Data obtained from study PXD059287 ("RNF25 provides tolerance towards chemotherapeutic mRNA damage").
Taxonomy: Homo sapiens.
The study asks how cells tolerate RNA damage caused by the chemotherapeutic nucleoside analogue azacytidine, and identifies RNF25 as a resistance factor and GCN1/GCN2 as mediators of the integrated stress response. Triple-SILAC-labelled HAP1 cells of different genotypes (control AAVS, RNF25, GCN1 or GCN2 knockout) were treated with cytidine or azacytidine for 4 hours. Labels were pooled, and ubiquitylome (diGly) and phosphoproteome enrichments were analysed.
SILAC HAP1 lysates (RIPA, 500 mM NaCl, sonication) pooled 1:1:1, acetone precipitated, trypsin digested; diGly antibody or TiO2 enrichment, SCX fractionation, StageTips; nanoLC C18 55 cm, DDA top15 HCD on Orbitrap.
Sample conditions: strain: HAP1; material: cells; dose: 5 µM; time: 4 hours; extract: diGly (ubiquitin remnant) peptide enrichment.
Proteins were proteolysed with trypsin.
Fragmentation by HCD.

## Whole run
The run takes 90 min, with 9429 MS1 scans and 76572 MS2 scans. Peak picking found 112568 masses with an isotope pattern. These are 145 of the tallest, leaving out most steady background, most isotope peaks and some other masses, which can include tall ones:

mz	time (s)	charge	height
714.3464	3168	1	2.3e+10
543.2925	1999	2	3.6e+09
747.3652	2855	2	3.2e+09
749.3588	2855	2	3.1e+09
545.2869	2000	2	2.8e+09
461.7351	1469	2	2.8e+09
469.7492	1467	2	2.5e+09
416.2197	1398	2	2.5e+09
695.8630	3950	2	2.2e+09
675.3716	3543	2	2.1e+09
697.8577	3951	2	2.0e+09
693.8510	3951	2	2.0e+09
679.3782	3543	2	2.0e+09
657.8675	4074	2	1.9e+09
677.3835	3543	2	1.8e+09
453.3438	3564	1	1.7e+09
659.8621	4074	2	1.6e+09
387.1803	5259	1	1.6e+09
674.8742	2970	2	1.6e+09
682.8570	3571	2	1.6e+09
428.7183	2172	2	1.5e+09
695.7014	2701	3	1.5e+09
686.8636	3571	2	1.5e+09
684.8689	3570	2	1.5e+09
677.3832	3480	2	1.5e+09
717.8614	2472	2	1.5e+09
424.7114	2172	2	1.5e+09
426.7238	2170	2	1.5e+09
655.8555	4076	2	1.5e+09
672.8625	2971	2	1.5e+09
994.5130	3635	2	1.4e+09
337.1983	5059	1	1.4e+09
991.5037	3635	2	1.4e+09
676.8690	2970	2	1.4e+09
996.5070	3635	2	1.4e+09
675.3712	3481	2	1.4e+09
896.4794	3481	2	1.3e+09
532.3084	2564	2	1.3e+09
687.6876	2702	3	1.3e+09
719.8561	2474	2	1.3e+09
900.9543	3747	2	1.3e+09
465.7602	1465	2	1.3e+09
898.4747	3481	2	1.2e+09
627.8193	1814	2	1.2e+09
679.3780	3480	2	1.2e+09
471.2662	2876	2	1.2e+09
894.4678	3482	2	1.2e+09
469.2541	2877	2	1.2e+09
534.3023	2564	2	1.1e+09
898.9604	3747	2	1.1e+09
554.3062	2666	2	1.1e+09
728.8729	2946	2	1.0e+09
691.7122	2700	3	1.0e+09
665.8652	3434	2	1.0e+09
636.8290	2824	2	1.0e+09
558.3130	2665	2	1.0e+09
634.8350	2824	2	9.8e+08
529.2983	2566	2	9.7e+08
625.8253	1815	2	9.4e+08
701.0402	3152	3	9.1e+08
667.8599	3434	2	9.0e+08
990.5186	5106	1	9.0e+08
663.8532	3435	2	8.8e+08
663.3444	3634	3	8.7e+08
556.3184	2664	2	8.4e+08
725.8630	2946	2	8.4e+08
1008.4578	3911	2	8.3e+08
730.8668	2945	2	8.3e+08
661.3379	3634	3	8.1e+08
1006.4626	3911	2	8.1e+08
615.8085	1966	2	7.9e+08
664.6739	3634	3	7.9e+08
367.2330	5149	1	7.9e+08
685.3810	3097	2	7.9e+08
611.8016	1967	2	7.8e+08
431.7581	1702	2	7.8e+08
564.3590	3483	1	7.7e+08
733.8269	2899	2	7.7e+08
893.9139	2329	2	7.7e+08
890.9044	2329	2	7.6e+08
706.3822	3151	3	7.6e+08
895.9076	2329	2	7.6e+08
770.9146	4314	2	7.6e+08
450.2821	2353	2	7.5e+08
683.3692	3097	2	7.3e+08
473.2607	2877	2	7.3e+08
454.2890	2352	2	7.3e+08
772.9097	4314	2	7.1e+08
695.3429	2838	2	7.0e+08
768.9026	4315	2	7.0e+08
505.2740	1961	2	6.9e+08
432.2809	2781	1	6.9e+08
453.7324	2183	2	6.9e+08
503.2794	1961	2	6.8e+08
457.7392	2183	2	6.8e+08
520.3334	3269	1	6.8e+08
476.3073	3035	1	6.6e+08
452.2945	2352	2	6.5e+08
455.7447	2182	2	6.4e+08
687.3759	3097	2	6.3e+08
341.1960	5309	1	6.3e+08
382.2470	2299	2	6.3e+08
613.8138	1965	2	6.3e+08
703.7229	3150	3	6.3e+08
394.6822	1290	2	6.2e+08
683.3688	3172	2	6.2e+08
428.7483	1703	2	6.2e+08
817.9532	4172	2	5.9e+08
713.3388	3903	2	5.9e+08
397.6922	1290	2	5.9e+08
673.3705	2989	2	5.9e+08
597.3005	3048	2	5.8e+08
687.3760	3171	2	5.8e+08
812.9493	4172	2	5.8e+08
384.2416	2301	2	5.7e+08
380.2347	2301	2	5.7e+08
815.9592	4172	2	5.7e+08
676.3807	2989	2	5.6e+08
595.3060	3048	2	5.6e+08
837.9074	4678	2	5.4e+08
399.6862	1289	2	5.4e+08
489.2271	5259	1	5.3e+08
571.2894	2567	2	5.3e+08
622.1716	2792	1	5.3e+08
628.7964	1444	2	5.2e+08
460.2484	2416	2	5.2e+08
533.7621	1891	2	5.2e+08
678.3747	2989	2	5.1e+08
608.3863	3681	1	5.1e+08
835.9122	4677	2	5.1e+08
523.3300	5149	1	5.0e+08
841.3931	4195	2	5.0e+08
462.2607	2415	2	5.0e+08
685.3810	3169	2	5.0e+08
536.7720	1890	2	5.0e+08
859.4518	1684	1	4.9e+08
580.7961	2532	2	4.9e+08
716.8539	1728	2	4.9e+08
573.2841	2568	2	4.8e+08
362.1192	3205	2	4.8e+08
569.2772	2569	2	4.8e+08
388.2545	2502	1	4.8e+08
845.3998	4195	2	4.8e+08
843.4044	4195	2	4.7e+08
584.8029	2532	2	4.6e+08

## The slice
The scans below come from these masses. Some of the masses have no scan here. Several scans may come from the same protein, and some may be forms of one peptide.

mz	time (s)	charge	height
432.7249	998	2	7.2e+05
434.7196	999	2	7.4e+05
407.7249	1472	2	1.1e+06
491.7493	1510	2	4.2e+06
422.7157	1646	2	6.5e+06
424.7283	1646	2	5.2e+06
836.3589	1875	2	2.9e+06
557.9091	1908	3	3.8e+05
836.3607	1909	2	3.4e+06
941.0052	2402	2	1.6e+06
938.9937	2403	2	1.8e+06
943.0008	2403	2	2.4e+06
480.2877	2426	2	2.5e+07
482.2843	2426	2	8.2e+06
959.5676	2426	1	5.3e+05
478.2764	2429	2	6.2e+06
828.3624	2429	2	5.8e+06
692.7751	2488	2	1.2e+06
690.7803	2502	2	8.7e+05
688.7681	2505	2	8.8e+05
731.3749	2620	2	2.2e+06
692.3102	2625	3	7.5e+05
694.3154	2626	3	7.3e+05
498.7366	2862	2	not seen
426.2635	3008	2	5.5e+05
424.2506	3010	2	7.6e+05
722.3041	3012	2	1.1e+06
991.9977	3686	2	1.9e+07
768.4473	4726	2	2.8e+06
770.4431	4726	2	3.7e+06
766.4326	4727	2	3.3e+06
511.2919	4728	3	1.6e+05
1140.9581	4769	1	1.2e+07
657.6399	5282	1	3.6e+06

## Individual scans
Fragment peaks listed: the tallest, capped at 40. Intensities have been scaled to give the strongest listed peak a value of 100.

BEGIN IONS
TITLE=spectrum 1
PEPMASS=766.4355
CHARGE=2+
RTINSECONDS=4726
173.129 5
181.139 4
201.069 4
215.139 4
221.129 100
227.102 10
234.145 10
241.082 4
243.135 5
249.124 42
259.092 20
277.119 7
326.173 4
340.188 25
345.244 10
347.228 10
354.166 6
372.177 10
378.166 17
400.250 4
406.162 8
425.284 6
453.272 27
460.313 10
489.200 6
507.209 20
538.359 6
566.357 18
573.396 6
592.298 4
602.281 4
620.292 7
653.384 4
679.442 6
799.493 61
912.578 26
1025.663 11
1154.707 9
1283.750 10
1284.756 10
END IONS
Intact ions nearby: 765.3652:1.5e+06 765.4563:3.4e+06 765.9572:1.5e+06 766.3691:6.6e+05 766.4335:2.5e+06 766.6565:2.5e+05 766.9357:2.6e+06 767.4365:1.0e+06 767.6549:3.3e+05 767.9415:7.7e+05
Putative peptide: TFEEILPEIIISK, very strong
From: Serine/threonine-protein kinase haspin (HASPIN, Q8TF76)
Peaks accounted for:
internal-EI-CO: 215.139
a2+: 221.129
internal-PE: 227.102
y2+: 234.145
internal-EE-H2O: 241.082
internal-EI: 243.135
b2+: 249.124
internal-EE: 259.092
internal-FE: 277.119
internal-LPE: 340.188
y3+: 347.228
internal-EEI-H2O: 354.166
internal-EEI: 372.177
b3+: 378.166
y7++: 400.250
internal-FEE: 406.162
internal-EILP: 453.272
y4+: 460.313
b4-H2O+: 489.200
b4+: 507.209
internal-PEIII: 566.357
y5+: 573.396
a5+: 592.298
b5-H2O+: 602.281
b5+: 620.292
internal-PEIIIS: 653.384
y7+: 799.493
y8+: 912.578
y9+: 1025.663
y10+: 1154.707
y11+: 1283.750
y11+ isotope: 1284.756

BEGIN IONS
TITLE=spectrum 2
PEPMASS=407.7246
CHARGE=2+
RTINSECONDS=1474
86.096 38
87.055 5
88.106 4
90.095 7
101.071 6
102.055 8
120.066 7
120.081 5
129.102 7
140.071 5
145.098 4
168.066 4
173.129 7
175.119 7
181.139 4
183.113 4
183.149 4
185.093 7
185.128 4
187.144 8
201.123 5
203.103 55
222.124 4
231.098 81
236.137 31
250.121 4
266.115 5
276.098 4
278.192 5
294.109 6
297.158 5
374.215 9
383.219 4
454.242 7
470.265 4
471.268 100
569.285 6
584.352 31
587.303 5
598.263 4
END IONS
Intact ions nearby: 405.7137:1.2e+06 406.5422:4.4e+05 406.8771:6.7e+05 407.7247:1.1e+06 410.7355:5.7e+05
Putative peptide: TELPAGAR, very strong
From: Adenine nucleotide translocase lysine N-methyltransferase (ANTKMT, Q9BQD7)
Peaks accounted for:
Imm-L/I: 86.096
Imm-E: 102.055
y1+: 175.119
a2+: 203.103
b2+: 231.098
y5++: 236.137
internal-PAGA: 297.158
y4+: 374.215
y5-NH3+: 454.242
y5+: 471.268
y6+: 584.352

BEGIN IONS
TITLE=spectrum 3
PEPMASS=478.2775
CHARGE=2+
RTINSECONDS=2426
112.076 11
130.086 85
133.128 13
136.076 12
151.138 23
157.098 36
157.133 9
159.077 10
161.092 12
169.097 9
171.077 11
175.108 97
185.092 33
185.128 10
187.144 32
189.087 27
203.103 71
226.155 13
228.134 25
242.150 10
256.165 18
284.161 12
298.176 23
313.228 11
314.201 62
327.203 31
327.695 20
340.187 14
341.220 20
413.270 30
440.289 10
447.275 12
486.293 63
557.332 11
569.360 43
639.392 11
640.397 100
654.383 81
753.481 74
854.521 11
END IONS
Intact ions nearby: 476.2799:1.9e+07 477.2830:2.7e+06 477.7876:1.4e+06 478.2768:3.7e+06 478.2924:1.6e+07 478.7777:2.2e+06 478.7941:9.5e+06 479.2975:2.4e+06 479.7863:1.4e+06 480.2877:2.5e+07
Putative peptide: TSIPAPLEK, very strong
From: RNA-binding protein 6 (RBM6, P78332)
Peaks accounted for:
y1-NH3+: 130.086
a2+: 161.092
b2-H2O+: 171.077
b2+: 189.087
b3-H2O+: 284.161
internal-SIP: 298.176
y6++: 327.695
internal-PLE: 340.187
y4+: 486.293
y5+: 557.332
y6+: 654.383

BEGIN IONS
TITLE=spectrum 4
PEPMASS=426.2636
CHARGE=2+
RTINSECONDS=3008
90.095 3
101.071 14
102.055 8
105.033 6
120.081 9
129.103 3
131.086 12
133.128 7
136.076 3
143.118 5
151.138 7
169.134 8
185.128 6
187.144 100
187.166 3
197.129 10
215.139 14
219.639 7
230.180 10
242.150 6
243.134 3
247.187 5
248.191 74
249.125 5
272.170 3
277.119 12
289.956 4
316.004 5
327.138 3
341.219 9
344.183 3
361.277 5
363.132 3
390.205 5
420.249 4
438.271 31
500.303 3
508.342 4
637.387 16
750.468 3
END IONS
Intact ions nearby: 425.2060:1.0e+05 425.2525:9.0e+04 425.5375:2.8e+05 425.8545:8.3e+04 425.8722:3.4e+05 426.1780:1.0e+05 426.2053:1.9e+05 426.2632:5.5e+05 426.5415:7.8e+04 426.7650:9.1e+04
Putative peptide: TLEFIPK[Label:2H(4)], very strong
From: Histone-lysine N-methyltransferase SETMAR (SETMAR, Q53H47)
Peaks accounted for:
Imm-E: 102.055
Imm-F: 120.081
y1-H2O+: 133.128
y1+: 151.138
a2+: 187.144
b2-H2O+: 197.129
b2+: 215.139
y2-H2O+: 230.180
internal-LE: 243.134
y2+: 248.191
internal-EF-CO: 249.125
internal-EF: 277.119
b3+: 344.183
y3+: 361.277
internal-LEF: 390.205
y4+: 508.342
y5+: 637.387
y6+: 750.468

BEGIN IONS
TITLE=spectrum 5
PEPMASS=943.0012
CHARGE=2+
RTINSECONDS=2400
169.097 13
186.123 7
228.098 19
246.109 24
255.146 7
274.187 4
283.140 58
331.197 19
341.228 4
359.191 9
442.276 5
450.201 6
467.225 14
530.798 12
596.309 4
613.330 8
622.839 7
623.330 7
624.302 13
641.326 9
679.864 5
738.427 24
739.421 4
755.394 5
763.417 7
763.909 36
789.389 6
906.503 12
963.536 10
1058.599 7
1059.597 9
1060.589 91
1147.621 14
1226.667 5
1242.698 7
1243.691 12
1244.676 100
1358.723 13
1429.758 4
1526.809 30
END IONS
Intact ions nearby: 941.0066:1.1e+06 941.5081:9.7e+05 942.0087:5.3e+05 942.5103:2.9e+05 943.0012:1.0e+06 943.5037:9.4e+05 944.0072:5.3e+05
Putative peptide: TSGLPANPSPGPAPQATSVK[Label:13C(6)15N(2)], very strong
From: KAT8 regulatory NSL complex subunit 3 (KANSL3, Q9P2N6)
Peaks accounted for:
internal-PA: 169.097
b3-H2O+: 228.098
b3+: 246.109
internal-PAN: 283.140
a4+: 331.197
y3+: 341.228
b4+: 359.191
y4+: 442.276
internal-PANPS: 467.225
y11++: 530.798
a7+: 613.330
y13++: 622.839
b7-NH3+: 624.302
b7+: 641.326
y14++: 679.864
y7+: 738.427
y16-NH3++: 755.394
y16++: 763.909
y10+: 963.536
y11+: 1060.589
y12+: 1147.621
y13-H2O+: 1226.667
y13+: 1244.676
y14+: 1358.723
y15+: 1429.758
y16+: 1526.809

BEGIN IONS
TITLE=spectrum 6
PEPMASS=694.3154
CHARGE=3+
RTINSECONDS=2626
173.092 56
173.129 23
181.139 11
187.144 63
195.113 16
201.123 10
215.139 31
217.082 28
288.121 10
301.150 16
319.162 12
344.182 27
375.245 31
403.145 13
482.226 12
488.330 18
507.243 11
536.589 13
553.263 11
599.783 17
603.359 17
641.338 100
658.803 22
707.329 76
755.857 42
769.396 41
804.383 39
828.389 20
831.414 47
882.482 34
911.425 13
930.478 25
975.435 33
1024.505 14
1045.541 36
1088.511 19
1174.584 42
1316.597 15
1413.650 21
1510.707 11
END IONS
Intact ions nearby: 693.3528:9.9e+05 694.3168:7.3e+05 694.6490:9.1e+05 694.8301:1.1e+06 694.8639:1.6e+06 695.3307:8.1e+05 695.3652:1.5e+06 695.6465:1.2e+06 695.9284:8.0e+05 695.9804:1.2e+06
Putative peptide: TDADAPPPPEDWEEHVNR[Label:13C(6)], strong
From: KAT8 regulatory NSL complex subunit 3 (KANSL3, Q9P2N6)
Peaks accounted for:
y1+: 181.139
b2+: 217.082
b3+: 288.121
b4+: 403.145
y10++: 658.803
y11++: 707.329
y12++: 755.857
y13++: 804.383
y10+: 1316.597
y11+: 1413.650
y12+: 1510.707

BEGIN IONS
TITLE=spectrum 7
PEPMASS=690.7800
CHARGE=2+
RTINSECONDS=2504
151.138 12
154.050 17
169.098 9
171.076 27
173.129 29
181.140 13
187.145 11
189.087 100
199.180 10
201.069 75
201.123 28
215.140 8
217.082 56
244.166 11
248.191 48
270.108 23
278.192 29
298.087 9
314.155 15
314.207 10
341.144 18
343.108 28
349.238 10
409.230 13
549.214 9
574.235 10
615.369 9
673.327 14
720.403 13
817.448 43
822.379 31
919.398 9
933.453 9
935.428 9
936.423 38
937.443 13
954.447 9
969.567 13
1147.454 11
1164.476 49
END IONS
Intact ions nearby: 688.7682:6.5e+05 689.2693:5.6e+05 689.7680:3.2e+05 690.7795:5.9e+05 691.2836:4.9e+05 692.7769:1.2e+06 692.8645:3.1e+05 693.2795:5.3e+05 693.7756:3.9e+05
Putative peptide: SEC[+125.0477]NMC[+125.0477]NTPK[+4.0251], strong
From: Zinc finger Ran-binding domain-containing protein 2 (ZRANB2, O95218)
Peaks accounted for:
y1+: 151.138
a2+: 189.087
b2+: 217.082
y2+: 248.191
internal-C[+125.0477]N: 343.108
y3+: 349.238
y8-NH3++: 574.235
y5-H2O+: 673.327
y6+: 822.379
y7-NH3+: 919.398
y7+: 936.423
y8-NH3+: 1147.454
y8+: 1164.476

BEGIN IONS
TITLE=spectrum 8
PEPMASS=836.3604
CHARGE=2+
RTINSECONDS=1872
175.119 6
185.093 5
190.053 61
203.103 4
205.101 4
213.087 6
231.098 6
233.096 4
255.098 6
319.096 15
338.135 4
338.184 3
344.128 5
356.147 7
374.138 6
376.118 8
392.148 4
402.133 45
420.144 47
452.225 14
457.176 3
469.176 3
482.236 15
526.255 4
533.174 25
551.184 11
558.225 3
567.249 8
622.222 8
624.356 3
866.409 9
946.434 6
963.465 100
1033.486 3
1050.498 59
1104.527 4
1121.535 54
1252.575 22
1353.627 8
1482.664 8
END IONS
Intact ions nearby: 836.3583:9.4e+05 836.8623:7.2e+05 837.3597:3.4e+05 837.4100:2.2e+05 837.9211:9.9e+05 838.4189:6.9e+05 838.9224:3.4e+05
Putative peptide: [Acetyl]-M[Oxidation]ETMASPGK[GG]DNYR, very strong
From: Importin subunit alpha-7 (KPNA6, O60684)
Peaks accounted for:
y1+: 175.119
internal-SP: 185.093
b1+: 190.053
internal-ET-CO: 203.103
internal-TM-CO: 205.101
internal-ET-H2O: 213.087
internal-ET: 231.098
internal-TM: 233.096
b2-CH4SO+: 255.098
b2+: 319.096
y2+: 338.184
b3-CH4SO+: 356.147
a3+: 392.148
b3-H2O+: 402.133
b3+: 420.144
y3+: 452.225
y7++: 482.236
b4-H2O+: 533.174
b4+: 551.184
b5-CH4SO+: 558.225
y4+: 567.249
b5+: 622.222
y6+: 866.409
y7-NH3+: 946.434
y7+: 963.465
y8+: 1050.498
y9+: 1121.535
y10+: 1252.575
y11+: 1353.627
y12+: 1482.664

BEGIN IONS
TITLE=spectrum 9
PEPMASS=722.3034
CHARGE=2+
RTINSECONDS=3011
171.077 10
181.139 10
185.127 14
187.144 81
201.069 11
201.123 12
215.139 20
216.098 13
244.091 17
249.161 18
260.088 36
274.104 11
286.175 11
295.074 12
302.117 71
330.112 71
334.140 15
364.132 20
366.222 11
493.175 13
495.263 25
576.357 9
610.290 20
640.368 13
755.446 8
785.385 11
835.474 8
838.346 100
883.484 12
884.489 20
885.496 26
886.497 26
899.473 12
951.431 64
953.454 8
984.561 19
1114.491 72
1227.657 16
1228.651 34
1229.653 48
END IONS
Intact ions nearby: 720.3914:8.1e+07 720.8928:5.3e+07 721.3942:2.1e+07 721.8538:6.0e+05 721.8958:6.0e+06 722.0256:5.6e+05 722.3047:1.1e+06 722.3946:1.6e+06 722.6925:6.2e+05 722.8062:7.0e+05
Putative peptide: not identified

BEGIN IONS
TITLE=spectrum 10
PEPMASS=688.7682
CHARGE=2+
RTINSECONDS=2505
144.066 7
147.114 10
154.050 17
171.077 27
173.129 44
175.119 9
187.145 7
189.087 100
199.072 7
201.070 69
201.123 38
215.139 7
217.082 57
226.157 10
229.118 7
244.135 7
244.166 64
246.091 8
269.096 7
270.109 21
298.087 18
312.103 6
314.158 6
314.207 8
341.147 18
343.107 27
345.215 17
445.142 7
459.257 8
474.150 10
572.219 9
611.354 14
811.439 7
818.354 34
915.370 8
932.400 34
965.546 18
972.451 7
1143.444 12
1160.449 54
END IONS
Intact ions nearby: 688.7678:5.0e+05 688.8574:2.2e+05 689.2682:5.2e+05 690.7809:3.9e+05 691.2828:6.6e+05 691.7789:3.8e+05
Against scan 7, the neutral mass is about 4.02 Da lighter. Recurring here: scan 7's b2+. Moved by the same mass: scan 7's y1+ to 147.114, y2+ to 244.166, y3+ to 345.215, y6+ to 818.354, y7+ to 932.400.
Putative peptide: SEC[+125.0477]NMC[+125.0477]NTPK, strong
From: Zinc finger Ran-binding domain-containing protein 2 (ZRANB2, O95218)
Peaks accounted for:
y1+: 147.114
a2+: 189.087
b2-H2O+: 199.072
b2+: 217.082
y2-H2O+: 226.157
y2+: 244.166
internal-NM: 246.091
internal-C[+125.0477]N: 343.107
y3+: 345.215
b3+: 445.142
y4+: 459.257
internal-C[+125.0477]NM: 474.150
y8-NH3++: 572.219
y6+: 818.354
y7-NH3+: 915.370
y7+: 932.400
y8+: 1160.449

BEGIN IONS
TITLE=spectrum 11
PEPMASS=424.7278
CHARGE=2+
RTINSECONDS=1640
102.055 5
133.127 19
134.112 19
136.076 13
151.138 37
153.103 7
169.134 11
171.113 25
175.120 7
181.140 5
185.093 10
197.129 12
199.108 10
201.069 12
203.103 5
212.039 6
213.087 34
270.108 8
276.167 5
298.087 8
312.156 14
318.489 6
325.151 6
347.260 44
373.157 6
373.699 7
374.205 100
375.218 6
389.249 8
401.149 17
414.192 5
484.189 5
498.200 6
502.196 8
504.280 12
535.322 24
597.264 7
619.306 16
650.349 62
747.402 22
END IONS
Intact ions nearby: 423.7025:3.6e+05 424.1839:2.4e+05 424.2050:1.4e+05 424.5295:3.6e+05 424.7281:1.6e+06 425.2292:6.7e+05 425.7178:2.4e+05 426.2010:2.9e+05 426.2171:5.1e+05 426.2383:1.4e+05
Putative peptide: TPDGMPVK[Label:2H(4)], very strong
From: RNA-binding protein 6 (RBM6, P78332)
Peaks accounted for:
y1-H2O+: 133.127
y1-NH3+: 134.112
y1+: 151.138
internal-PV-CO: 169.134
a2+: 171.113
internal-PD-CO: 185.093
internal-PV: 197.129
b2+: 199.108
internal-PD: 213.087
internal-PDG: 270.108
y3+: 347.260
y7++: 374.205
internal-PDGM: 401.149
b5-H2O+: 484.189
internal-PDGMP: 498.200
b5+: 502.196
y5+: 535.322
y6+: 650.349
y7+: 747.402

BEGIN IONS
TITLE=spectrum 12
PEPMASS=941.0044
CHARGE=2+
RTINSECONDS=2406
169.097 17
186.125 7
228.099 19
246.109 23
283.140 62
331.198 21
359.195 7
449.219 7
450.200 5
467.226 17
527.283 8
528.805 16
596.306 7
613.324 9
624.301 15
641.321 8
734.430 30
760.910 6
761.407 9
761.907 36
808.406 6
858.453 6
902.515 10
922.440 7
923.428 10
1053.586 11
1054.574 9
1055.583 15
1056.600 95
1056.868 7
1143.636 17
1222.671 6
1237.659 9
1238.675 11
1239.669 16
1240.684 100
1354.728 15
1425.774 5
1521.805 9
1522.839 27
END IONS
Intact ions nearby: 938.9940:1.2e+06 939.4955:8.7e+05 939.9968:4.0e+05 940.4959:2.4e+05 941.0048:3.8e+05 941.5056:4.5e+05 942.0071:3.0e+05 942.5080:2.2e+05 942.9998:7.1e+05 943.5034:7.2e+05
Compared with scan 5, this peptide measures about 3.99 Da lighter. Recurring here: that scan's b3+, b4+ and b7+. Moved by the same mass, divided by the ion's charge: scan 5's y7+ to 734.430, y11+ to 1056.600, y11++ to 528.805, y12+ to 1143.636, y13+ to 1240.684.
Putative peptide: TSGLPANPSPGPAPQATSVK[Label:2H(4)], strong
From: KAT8 regulatory NSL complex subunit 3 (KANSL3, Q9P2N6)
Peaks accounted for:
internal-PA: 169.097
b3-H2O+: 228.099
b3+: 246.109
internal-PAN: 283.140
a4+: 331.198
b4+: 359.195
internal-PANPS: 467.226
b6+: 527.283
y11++: 528.805
b7-NH3+: 624.301
b7+: 641.321
y7+: 734.430
y16++: 761.907
y9+: 902.515
y11+: 1056.600
y12+: 1143.636
y13-H2O+: 1222.671
y13+: 1240.684
y14+: 1354.728
y15+: 1425.774
y16+: 1522.839

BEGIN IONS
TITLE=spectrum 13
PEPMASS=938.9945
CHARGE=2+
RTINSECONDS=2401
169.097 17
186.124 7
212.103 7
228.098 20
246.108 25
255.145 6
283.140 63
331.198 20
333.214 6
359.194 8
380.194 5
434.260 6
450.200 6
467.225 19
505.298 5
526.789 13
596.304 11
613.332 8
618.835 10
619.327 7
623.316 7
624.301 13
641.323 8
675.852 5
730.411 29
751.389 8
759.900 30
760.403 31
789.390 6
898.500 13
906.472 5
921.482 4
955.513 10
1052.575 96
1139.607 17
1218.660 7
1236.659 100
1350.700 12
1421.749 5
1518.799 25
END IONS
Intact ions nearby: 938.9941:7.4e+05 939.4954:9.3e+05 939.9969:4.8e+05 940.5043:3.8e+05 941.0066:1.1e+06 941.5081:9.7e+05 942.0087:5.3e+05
Against scan 12, the neutral mass is about 4.02 Da lighter. Recurring here: that scan's b3+, b4+ and b7+. Moved by the same mass, divided by the ion's charge: that scan's y7+ to 730.411, y9+ to 898.500, y11+ to 1052.575, y11++ to 526.789, y12+ to 1139.607.
Putative peptide: TSGLPANPSPGPAPQATSVK, very strong
From: KAT8 regulatory NSL complex subunit 3 (KANSL3, Q9P2N6)
Peaks accounted for:
internal-PA: 169.097
internal-NP: 212.103
b3-H2O+: 228.098
b3+: 246.108
internal-PAN: 283.140
a4+: 331.198
y3+: 333.214
b4+: 359.194
internal-PANP: 380.194
y4+: 434.260
internal-PANPS: 467.225
y5+: 505.298
y11++: 526.789
a7+: 613.332
y13++: 618.835
b7-H2O+: 623.316
b7-NH3+: 624.301
b7+: 641.323
y14++: 675.852
y7+: 730.411
y16-NH3++: 751.389
y16++: 759.900
y16++ isotope: 760.403
y9+: 898.500
y10+: 955.513
y11+: 1052.575
y12+: 1139.607
y13-H2O+: 1218.660
y13+: 1236.659
y14+: 1350.700
y15+: 1421.749
y16+: 1518.799

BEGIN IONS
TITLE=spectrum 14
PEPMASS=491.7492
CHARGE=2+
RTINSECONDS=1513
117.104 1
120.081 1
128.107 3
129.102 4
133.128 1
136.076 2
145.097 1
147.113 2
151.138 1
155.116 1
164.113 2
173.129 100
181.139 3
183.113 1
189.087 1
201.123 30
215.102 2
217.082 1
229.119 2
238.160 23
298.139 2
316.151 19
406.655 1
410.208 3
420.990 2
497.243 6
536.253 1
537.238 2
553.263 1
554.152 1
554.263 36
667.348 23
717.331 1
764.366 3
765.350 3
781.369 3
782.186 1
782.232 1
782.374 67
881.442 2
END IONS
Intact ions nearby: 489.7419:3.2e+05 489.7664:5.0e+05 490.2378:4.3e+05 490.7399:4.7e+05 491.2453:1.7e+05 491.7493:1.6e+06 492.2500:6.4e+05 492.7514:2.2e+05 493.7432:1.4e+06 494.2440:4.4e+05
Putative peptide: TVDLGSGDGR[Label:13C(6)], very strong
From: Adenine nucleotide translocase lysine N-methyltransferase (ANTKMT, Q9BQD7)
Peaks accounted for:
y1-NH3+: 164.113
a2+: 173.129
y1+: 181.139
b2-H2O+: 183.113
b2+: 201.123
internal-VD: 215.102
internal-DL: 229.119
y2+: 238.160
b3-H2O+: 298.139
b3+: 316.151
y4+: 410.208
y5+: 497.243
y6-H2O+: 536.253
y6-NH3+: 537.238
y6+: 554.263
y7+: 667.348
y8-H2O+: 764.366
y8-NH3+: 765.350
y8+: 782.374
y9+: 881.442

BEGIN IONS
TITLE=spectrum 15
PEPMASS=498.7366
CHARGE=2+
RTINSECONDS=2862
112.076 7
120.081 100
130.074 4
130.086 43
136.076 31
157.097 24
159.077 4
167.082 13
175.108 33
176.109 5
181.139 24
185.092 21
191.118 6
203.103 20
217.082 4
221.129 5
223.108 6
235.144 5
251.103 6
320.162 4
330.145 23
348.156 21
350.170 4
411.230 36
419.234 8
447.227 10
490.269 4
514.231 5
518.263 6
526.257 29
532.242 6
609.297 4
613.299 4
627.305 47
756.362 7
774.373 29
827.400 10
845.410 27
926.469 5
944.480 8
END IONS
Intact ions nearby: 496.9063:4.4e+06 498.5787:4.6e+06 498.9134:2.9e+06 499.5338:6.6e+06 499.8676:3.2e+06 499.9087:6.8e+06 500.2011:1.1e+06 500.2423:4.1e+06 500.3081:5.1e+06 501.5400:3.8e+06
Putative peptide: unidentified

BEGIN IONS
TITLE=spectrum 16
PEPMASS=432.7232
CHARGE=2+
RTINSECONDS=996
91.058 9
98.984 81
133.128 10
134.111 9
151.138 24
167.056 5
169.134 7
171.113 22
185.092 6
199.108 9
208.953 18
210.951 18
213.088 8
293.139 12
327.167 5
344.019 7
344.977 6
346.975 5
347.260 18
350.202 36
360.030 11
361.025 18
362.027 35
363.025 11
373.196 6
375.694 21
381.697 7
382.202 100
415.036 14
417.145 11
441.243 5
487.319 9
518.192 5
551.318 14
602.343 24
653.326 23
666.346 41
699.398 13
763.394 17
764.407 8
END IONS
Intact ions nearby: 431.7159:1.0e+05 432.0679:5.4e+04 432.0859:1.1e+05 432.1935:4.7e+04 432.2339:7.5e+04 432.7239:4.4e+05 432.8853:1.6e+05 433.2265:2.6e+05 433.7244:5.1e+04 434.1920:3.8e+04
Compared with scan 11, this peptide measures about 15.99 Da heavier. The peaks in common include that scan's b2+, y1+ and y3+. Shifted by that mass, divided by the ion's charge: scan 11's b5+ to 518.192, y5+ to 551.318, y6+ to 666.346, y7+ to 763.394, y7++ to 382.202.
Putative peptide: TPDGM[Oxidation]PVK[Label:2H(4)], very strong
From: RNA-binding protein 6 (RBM6, P78332)
Peaks accounted for:
y1-H2O+: 133.128
y1-NH3+: 134.111
y1+: 151.138
a2+: 171.113
b2+: 199.108
y3+: 347.260
y7-CH4SO++: 350.202
y7-H2O++: 373.196
y7++: 382.202
internal-PDGM[Oxidation]: 417.145
y5-CH4SO+: 487.319
b5+: 518.192
y5+: 551.318
y6-CH4SO+: 602.343
y6+: 666.346
y7-CH4SO+: 699.398
y7+: 763.394

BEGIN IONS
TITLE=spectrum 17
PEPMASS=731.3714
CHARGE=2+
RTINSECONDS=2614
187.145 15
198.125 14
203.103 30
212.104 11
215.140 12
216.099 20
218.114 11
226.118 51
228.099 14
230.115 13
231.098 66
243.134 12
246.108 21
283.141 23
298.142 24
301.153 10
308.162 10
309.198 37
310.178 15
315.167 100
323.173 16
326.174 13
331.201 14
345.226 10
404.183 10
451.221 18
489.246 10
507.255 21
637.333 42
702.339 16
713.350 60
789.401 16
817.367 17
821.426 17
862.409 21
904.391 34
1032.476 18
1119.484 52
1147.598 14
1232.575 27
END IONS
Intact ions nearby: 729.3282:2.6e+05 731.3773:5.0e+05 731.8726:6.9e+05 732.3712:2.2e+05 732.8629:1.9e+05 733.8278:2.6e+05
Against scan 13, this peptide measures about 415.25 Da lighter. The peaks in common include that scan's b3+. Shifted by that mass: scan 13's y7+ to 315.167 (y3+ here), y11+ to 637.333 (y7+ here), y13+ to 821.426 (y9+ here).
Putative peptide: TSGLPANPSPGPAPQA, strong
From: KAT8 regulatory NSL complex subunit 3 (KANSL3, Q9P2N6)
Peaks accounted for:
y2+: 218.114
internal-GPA: 226.118
b3-H2O+: 228.099
b3+: 246.108
internal-PAN: 283.141
y3-NH3+: 298.142
y3+: 315.167
internal-PGPA: 323.173
internal-PSPGPA: 507.255
y7+: 637.333
y9+: 821.426

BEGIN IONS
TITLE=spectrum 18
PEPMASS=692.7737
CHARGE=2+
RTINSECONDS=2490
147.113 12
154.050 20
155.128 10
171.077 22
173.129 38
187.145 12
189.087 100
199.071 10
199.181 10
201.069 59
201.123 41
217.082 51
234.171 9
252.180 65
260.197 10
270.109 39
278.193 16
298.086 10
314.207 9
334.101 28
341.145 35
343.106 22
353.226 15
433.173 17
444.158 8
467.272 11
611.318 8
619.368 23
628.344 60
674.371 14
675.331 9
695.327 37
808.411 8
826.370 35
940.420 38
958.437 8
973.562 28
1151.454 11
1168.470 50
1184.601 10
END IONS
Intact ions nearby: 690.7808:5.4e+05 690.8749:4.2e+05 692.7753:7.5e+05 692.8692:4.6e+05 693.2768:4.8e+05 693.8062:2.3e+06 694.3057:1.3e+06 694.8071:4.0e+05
Compared with scan 10, the neutral mass is about 8.01 Da heavier. The peaks in common include scan 10's b2+. Shifted by that mass: scan 10's y1+ to 155.128, y2+ to 252.180, y3+ to 353.226, y4+ to 467.272, y6+ to 826.370.
Putative peptide: SEC[+125.0477]NMC[+125.0477]NTPK[+8.0142], strong
From: Zinc finger Ran-binding domain-containing protein 2 (ZRANB2, O95218)
Peaks accounted for:
y1+: 155.128
a2+: 189.087
b2-H2O+: 199.071
b2+: 217.082
y2-H2O+: 234.171
y2+: 252.180
internal-C[+125.0477]N: 343.106
y3+: 353.226
internal-C[+125.0477]NT: 444.158
y4+: 467.272
y5+: 695.327
y6+: 826.370
y7+: 940.420
y8-NH3+: 1151.454
y8+: 1168.470

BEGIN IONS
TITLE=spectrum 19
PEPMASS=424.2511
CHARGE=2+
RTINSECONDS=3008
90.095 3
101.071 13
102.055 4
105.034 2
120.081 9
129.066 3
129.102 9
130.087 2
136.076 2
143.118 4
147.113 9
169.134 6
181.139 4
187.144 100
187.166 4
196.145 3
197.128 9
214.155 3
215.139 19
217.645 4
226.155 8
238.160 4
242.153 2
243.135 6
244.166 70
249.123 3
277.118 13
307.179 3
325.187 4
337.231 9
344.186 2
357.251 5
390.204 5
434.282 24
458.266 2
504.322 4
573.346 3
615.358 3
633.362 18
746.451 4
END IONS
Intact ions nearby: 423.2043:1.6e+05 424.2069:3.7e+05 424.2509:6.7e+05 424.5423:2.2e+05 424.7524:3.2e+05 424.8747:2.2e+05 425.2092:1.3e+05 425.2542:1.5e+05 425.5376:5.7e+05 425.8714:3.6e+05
Relative to scan 4, the neutral mass is about 4.02 Da lighter. Recurring here: that scan's b2+ and b3+. Moved by the same mass: that scan's y1+ to 147.113, y2+ to 244.166, y3+ to 357.251, y4+ to 504.322, y5+ to 633.362.
Putative peptide: TLEFIPK, very strong
From: Histone-lysine N-methyltransferase SETMAR (SETMAR, Q53H47)
Peaks accounted for:
Imm-E: 102.055
Imm-F: 120.081
y1-H2O+: 129.102
y1-NH3+: 130.087
y1+: 147.113
a2+: 187.144
b2-H2O+: 197.128
b2+: 215.139
y2-H2O+: 226.155
internal-LE: 243.135
y2+: 244.166
internal-EF-CO: 249.123
internal-EF: 277.118
b3+: 344.186
y3+: 357.251
internal-LEF: 390.204
y4+: 504.322
y5-H2O+: 615.358
y5+: 633.362
y6+: 746.451

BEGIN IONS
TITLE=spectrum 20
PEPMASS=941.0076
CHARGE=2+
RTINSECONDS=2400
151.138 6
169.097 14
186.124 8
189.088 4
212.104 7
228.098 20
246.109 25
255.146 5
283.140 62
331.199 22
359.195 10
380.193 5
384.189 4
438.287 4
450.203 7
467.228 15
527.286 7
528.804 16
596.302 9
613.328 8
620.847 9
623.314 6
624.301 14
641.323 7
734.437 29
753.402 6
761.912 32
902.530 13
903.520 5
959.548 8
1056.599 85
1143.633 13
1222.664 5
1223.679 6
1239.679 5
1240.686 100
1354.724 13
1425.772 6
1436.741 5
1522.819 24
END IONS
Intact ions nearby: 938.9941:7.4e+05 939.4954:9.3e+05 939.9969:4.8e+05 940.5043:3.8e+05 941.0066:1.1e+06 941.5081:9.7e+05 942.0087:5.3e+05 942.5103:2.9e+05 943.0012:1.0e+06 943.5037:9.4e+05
Same precursor as scan 12 and at about the same time. Recurring here: that scan's y11+, y11++, y12+, y13+, y14+, y15+, y16+ and y16++.
Putative peptide: TSGLPANPSPGPAPQATSVK[Label:2H(4)], very strong
From: KAT8 regulatory NSL complex subunit 3 (KANSL3, Q9P2N6)
Peaks accounted for:
y1+: 151.138
internal-PA: 169.097
b2+: 189.088
internal-NP: 212.104
b3-H2O+: 228.098
b3+: 246.109
internal-PAN: 283.140
a4+: 331.199
b4+: 359.195
internal-PANP: 380.193
y4+: 438.287
internal-PANPS: 467.228
b6+: 527.286
y11++: 528.804
a7+: 613.328
y13++: 620.847
b7-H2O+: 623.314
b7-NH3+: 624.301
b7+: 641.323
y7+: 734.437
y16-NH3++: 753.402
y16++: 761.912
y9+: 902.530
y10+: 959.548
y11+: 1056.599
y12+: 1143.633
y13+: 1240.686
y14+: 1354.724
y15+: 1425.772
y16+: 1522.819

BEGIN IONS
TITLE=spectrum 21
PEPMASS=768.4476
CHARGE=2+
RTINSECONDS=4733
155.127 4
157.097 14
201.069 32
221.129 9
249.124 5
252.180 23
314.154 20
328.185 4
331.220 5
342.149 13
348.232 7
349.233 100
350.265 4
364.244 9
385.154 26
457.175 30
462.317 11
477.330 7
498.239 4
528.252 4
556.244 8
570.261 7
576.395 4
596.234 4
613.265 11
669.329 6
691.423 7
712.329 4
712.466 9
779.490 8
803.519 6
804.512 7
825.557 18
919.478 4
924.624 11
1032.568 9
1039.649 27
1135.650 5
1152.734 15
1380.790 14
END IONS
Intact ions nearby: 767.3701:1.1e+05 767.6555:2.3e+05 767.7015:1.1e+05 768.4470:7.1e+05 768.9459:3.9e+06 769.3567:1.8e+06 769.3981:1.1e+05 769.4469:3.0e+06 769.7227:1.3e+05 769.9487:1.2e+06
Putative peptide: TFEEILPEIIISK[Label:2H(4)], very weak
From: Serine/threonine-protein kinase haspin (HASPIN, Q8TF76), if the peptide is right
Peaks accounted for:
a2+: 221.129
b2+: 249.124
y7+: 803.519

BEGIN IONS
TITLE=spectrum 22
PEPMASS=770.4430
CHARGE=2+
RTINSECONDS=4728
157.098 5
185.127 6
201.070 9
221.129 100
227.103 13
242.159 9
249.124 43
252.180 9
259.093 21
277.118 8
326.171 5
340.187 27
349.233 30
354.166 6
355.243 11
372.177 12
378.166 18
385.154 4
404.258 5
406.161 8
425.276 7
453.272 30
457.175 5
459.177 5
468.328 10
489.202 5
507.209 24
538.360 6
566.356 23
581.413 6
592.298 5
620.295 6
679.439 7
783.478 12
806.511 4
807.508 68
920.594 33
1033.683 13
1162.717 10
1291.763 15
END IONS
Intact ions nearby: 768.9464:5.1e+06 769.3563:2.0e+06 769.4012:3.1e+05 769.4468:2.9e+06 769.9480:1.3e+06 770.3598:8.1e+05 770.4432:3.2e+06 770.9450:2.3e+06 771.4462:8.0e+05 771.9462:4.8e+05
Compared with scan 1, the neutral mass is about 8.01 Da heavier. The peaks in common include that scan's b2+, b3+, b4+ and b5+. Shifted by that mass: scan 1's y2+ to 242.159, y3+ to 355.243, y4+ to 468.328, y5+ to 581.413, y7+ to 807.508.
Putative peptide: TFEEILPEIIISK[Label:13C(6)15N(2)], very strong
From: Serine/threonine-protein kinase haspin (HASPIN, Q8TF76)
Peaks accounted for:
a2+: 221.129
internal-PE: 227.103
y2+: 242.159
b2+: 249.124
internal-EE: 259.093
internal-FE: 277.118
internal-LPE: 340.187
internal-EEI-H2O: 354.166
y3+: 355.243
internal-EEI: 372.177
b3+: 378.166
y7++: 404.258
internal-FEE: 406.161
internal-EILP: 453.272
y4+: 468.328
b4-H2O+: 489.202
b4+: 507.209
internal-PEIII: 566.356
y5+: 581.413
a5+: 592.298
b5+: 620.295
y7+: 807.508
y8+: 920.594
y9+: 1033.683
y10+: 1162.717
y11+: 1291.763

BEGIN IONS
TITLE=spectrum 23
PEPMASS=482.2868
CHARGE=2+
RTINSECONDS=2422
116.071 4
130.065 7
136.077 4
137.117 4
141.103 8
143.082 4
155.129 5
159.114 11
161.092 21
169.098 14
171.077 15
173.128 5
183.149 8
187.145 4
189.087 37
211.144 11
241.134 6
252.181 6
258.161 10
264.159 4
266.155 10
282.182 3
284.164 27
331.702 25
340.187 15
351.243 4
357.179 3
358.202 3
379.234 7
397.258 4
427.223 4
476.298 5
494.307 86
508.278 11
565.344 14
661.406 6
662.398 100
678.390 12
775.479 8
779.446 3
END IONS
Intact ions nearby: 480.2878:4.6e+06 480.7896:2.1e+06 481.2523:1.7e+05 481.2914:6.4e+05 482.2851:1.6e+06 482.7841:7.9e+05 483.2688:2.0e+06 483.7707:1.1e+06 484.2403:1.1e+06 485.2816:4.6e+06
Against scan 3, this peptide measures about 8.02 Da heavier. Recurring here: scan 3's b2+. Shifted by that mass, divided by the ion's charge: that scan's y4+ to 494.307, y5+ to 565.344, y6+ to 662.398, y6++ to 331.702.
Putative peptide: TSIPAPLEK[Label:13C(6)15N(2)], very strong
From: RNA-binding protein 6 (RBM6, P78332)
Peaks accounted for:
y1-H2O+: 137.117
internal-PA-CO: 141.103
y1+: 155.129
a2+: 161.092
internal-PA: 169.098
b2-H2O+: 171.077
internal-IP-CO: 183.149
b2+: 189.087
internal-IP: 211.144
internal-IPA: 282.182
b3-H2O+: 284.164
y6++: 331.702
internal-PLE: 340.187
internal-IPAP: 379.234
y3+: 397.258
y4-H2O+: 476.298
y4+: 494.307
internal-PAPLE: 508.278
y5+: 565.344
y6+: 662.398
y7+: 775.479

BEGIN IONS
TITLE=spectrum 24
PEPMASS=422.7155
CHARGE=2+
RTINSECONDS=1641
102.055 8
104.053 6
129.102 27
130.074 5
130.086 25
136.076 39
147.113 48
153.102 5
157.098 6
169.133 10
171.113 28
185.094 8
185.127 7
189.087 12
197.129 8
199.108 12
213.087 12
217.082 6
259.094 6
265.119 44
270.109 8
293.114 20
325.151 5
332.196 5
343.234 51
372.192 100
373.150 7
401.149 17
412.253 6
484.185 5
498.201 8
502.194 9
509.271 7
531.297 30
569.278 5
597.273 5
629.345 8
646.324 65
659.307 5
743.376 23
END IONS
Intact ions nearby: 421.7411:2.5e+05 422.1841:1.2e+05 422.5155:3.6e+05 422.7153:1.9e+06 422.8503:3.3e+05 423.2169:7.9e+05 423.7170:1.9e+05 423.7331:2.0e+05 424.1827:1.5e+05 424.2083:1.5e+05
Relative to scan 11, this peptide measures about 4.02 Da lighter. Recurring here: scan 11's b2+ and b5+. Moved by the same mass: that scan's y1+ to 147.113, y3+ to 343.234, y5+ to 531.297, y6+ to 646.324, y7+ to 743.376.
Putative peptide: TPDGMPVK, very strong
From: RNA-binding protein 6 (RBM6, P78332)
Peaks accounted for:
Imm-M: 104.053
y1-H2O+: 129.102
y1-NH3+: 130.086
y1+: 147.113
internal-PV-CO: 169.133
a2+: 171.113
internal-PD-CO: 185.094
internal-PV: 197.129
b2+: 199.108
internal-PD: 213.087
internal-PDG: 270.109
y3+: 343.234
y7++: 372.192
internal-PDGM: 401.149
b5-H2O+: 484.185
internal-PDGMP: 498.201
b5+: 502.194
y5+: 531.297
internal-PDGMPV: 597.273
y6+: 646.324
y7+: 743.376

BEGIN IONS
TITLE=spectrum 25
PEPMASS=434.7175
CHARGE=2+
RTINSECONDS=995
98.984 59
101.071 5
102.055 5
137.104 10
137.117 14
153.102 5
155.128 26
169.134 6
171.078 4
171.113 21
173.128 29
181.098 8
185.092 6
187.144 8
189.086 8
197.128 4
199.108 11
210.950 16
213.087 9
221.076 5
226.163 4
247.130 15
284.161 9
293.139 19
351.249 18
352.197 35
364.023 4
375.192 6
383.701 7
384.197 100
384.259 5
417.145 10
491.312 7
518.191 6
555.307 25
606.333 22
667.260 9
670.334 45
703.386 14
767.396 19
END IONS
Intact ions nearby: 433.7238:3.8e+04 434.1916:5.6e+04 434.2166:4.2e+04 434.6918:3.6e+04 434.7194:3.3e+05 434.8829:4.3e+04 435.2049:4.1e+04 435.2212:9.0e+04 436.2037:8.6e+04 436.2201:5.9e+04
Relative to scan 16, the neutral mass is about 3.99 Da heavier. Recurring here: that scan's b2+ and b5+. Shifted by that mass, divided by the ion's charge: that scan's y1+ to 155.128, y3+ to 351.249, y5+ to 555.307, y6+ to 670.334, y7++ to 384.197.
Putative peptide: TPDGM[Oxidation]PVK[Label:13C(6)15N(2)], strong
From: RNA-binding protein 6 (RBM6, P78332)
Peaks accounted for:
y1-H2O+: 137.117
y1+: 155.128
internal-PV-CO: 169.134
a2+: 171.113
b2-H2O+: 181.098
internal-PD-CO: 185.092
internal-PV: 197.128
b2+: 199.108
internal-PD: 213.087
y3+: 351.249
y7-CH4SO++: 352.197
y7-H2O++: 375.192
y7++: 384.197
internal-PDGM[Oxidation]: 417.145
b5+: 518.191
y5+: 555.307
y6-CH4SO+: 606.333
y6+: 670.334
y7-CH4SO+: 703.386

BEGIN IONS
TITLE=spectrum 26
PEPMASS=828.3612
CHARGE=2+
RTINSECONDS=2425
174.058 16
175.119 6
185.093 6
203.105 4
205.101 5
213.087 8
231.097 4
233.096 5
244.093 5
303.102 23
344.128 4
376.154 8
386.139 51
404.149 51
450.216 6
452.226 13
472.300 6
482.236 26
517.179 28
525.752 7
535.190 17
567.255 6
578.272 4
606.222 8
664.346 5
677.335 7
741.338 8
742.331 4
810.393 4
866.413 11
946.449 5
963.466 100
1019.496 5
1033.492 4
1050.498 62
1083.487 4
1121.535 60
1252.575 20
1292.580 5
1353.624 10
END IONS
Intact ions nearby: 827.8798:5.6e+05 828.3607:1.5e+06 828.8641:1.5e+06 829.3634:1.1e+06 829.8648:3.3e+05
Compared with scan 8, the neutral mass is about 16.00 Da lighter. The peaks in common include that scan's y4+, y6+, y7+, y7++, y8+, y9+, y10+ and y11+. Moved by the same mass: scan 8's b1+ to 174.058, b2+ to 303.102, b3+ to 404.149, b4+ to 535.190, b5+ to 606.222.
Putative peptide: [Acetyl]-METMASPGK[GG]DNYR, very strong
From: Importin subunit alpha-7 (KPNA6, O60684)
Peaks accounted for:
b1+: 174.058
y1+: 175.119
internal-SP: 185.093
internal-ET-CO: 203.105
internal-TM-CO: 205.101
internal-ET-H2O: 213.087
internal-ET: 231.097
internal-TM: 233.096
b2+: 303.102
a3+: 376.154
b3-H2O+: 386.139
b3+: 404.149
y3+: 452.226
y7++: 482.236
b4-H2O+: 517.179
y8++: 525.752
b4+: 535.190
y4+: 567.255
b5+: 606.222
y6+: 866.413
y7+: 963.466
y8+: 1050.498
y9+: 1121.535
y10+: 1252.575
y11+: 1353.624

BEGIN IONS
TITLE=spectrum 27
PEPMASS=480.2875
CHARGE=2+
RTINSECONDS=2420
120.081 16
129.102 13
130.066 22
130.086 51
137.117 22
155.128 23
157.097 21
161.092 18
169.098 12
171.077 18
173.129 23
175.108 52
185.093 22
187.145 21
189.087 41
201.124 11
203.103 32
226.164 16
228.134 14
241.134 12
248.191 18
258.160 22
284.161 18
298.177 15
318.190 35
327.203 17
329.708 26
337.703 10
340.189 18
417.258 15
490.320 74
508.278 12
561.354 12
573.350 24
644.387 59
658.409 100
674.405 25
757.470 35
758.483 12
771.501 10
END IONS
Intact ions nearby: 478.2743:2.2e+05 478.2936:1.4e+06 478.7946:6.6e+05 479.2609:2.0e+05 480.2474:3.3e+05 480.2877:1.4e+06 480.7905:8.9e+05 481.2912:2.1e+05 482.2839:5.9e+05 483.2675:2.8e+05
Compared with scan 3, the neutral mass is about 4.02 Da heavier. Recurring here: that scan's b2+. Shifted by that mass, divided by the ion's charge: scan 3's y4+ to 490.320, y5+ to 561.354, y6+ to 658.409, y6++ to 329.708.
Putative peptide: TSIPAPLEK[Label:2H(4)], very strong
From: RNA-binding protein 6 (RBM6, P78332)
Peaks accounted for:
a2+: 161.092
b2-H2O+: 171.077
b2+: 189.087
b3-H2O+: 284.161
internal-SIP: 298.177
y6++: 329.708
internal-PLE: 340.189
y4+: 490.320
internal-PAPLE: 508.278
y5+: 561.354
y6+: 658.409
y7+: 771.501

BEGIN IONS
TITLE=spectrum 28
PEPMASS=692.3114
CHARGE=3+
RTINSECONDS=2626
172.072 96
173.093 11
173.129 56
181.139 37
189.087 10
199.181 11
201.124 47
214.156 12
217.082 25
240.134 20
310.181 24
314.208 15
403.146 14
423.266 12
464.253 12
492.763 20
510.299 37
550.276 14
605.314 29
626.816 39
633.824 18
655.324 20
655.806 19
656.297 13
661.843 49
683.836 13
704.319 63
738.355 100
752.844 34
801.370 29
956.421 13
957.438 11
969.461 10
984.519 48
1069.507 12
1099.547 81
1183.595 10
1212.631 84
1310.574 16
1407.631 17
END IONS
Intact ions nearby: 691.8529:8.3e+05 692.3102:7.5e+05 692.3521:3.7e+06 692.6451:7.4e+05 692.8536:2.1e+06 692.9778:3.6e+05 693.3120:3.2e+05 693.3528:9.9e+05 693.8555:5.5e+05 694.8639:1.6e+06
Compared with scan 6, the neutral mass is about 6.01 Da lighter. Shared peaks include that scan's b2+ and b4+. Moved by the same mass, divided by the ion's charge: scan 6's y10+ to 1310.574, y11+ to 1407.631, y11++ to 704.319, y12++ to 752.844, y13++ to 801.370.
Putative peptide: TDADAPPPPEDWEEHVNR, strong
From: KAT8 regulatory NSL complex subunit 3 (KANSL3, Q9P2N6)
Peaks accounted for:
a2+: 189.087
b2+: 217.082
b4+: 403.146
y11++: 704.319
y12++: 752.844
y13++: 801.370
y7+: 969.461
y10+: 1310.574
y11+: 1407.631

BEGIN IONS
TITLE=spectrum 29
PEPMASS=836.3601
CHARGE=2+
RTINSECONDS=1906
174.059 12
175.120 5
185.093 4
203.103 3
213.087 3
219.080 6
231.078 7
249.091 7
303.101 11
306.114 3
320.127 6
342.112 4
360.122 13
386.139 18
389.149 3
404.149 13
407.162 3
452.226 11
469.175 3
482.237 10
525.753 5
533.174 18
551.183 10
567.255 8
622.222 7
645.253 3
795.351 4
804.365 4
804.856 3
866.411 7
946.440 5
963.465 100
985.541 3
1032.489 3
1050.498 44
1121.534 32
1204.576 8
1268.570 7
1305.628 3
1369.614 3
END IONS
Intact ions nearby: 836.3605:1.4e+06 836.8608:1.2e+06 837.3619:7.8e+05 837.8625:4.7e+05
Same precursor as scan 8. A modification may sit on another residue here, which would move the fragments between the two sites. Recurring here: that scan's y1+, y3+, y4+, y6+, y7+, y7++, y8+ and y9+.
Putative peptide: [Acetyl]-METM[Oxidation]ASPGK[GG]DNYR, very strong
From: Importin subunit alpha-7 (KPNA6, O60684)
Peaks accounted for:
b1+: 174.059
y1+: 175.120
internal-SP: 185.093
internal-M[Oxidation]A: 219.080
internal-TM[Oxidation]-H2O: 231.078
internal-TM[Oxidation]: 249.091
b2+: 303.101
internal-M[Oxidation]AS: 306.114
internal-TM[Oxidation]A: 320.127
b3-H2O+: 386.139
b3+: 404.149
internal-TM[Oxidation]AS: 407.162
y3+: 452.226
y7++: 482.237
y8++: 525.753
b4-H2O+: 533.174
b4+: 551.183
y4+: 567.255
b5+: 622.222
b6-CH4SO+: 645.253
precursor-CH4SO++: 804.365
y6+: 866.411
y7-NH3+: 946.440
y7+: 963.465
y8-H2O+: 1032.489
y8+: 1050.498
y9+: 1121.534
y10-CH4SO+: 1204.576
y10+: 1268.570
y11-CH4SO+: 1305.628
y11+: 1369.614

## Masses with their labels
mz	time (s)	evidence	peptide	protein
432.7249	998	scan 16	TPDGM[Oxidation]PVK[Label:2H(4)]	RBM6
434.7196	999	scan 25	TPDGM[Oxidation]PVK[Label:13C(6)15N(2)]	RBM6
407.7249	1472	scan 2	TELPAGAR	ANTKMT
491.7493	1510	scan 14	TVDLGSGDGR[Label:13C(6)]	ANTKMT
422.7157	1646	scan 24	TPDGMPVK	RBM6
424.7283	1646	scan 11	TPDGMPVK[Label:2H(4)]	RBM6
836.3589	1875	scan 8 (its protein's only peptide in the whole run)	[Acetyl]-M[Oxidation]ETMASPGK[GG]DNYR	KPNA6 (rests on one peptide)
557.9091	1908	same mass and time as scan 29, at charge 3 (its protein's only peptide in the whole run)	[Acetyl]-METM[Oxidation]ASPGK[GG]DNYR	KPNA6 (rests on one peptide)
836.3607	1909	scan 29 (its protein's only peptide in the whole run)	[Acetyl]-METM[Oxidation]ASPGK[GG]DNYR	KPNA6 (rests on one peptide)
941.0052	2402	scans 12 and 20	TSGLPANPSPGPAPQATSVK[Label:2H(4)]	KANSL3
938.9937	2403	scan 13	TSGLPANPSPGPAPQATSVK	KANSL3
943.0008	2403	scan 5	TSGLPANPSPGPAPQATSVK[Label:13C(6)15N(2)]	KANSL3
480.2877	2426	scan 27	TSIPAPLEK[Label:2H(4)]	RBM6
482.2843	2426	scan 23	TSIPAPLEK[Label:13C(6)15N(2)]	RBM6
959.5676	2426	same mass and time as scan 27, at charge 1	TSIPAPLEK[Label:2H(4)]	RBM6
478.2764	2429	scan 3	TSIPAPLEK	RBM6
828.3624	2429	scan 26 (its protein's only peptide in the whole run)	[Acetyl]-METMASPGK[GG]DNYR	KPNA6 (rests on one peptide)
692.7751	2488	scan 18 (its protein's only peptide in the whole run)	SEC[+125.0477]NMC[+125.0477]NTPK[+8.0142]	ZRANB2 (rests on one peptide)
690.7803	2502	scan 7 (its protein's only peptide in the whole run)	SEC[+125.0477]NMC[+125.0477]NTPK[+4.0251]	ZRANB2 (rests on one peptide)
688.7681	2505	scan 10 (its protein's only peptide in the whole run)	SEC[+125.0477]NMC[+125.0477]NTPK	ZRANB2 (rests on one peptide)
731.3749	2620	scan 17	TSGLPANPSPGPAPQA	KANSL3
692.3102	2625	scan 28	TDADAPPPPEDWEEHVNR	KANSL3
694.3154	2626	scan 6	TDADAPPPPEDWEEHVNR[Label:13C(6)]	KANSL3
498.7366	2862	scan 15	unlabelled	-
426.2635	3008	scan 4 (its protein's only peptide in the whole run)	TLEFIPK[Label:2H(4)]	SETMAR (rests on one peptide)
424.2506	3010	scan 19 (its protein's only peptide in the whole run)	TLEFIPK	SETMAR (rests on one peptide)
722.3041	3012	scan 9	unlabelled	-
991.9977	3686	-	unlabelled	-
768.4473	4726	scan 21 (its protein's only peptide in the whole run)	TFEEILPEIIISK[Label:2H(4)] (only a guess)	HASPIN, if the peptide is right (rests on one peptide)
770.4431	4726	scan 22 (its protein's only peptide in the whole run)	TFEEILPEIIISK[Label:13C(6)15N(2)]	HASPIN (rests on one peptide)
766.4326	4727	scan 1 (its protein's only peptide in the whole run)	TFEEILPEIIISK	HASPIN (rests on one peptide)
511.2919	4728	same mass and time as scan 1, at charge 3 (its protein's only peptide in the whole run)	TFEEILPEIIISK	HASPIN (rests on one peptide)
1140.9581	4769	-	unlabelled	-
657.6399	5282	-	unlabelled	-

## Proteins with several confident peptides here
- Scans 2 and 14: 2 peptides of Adenine nucleotide translocase lysine N-methyltransferase (ANTKMT, Q9BQD7). These scans cover residues 79-88 and 163-170 of its 235 residues.
- Scans 3, 11, 16, 23, 24, 25 and 27: 2 peptides of RNA-binding protein 6 (RBM6, P78332). These scans cover residues 478-485 and 581-589 of its 1123 residues.
- Scans 5, 6, 12, 13, 17, 20 and 28: 3 peptides of KAT8 regulatory NSL complex subunit 3 (KANSL3, Q9P2N6). These scans cover residues 112-129 and 765-784 of its 904 residues.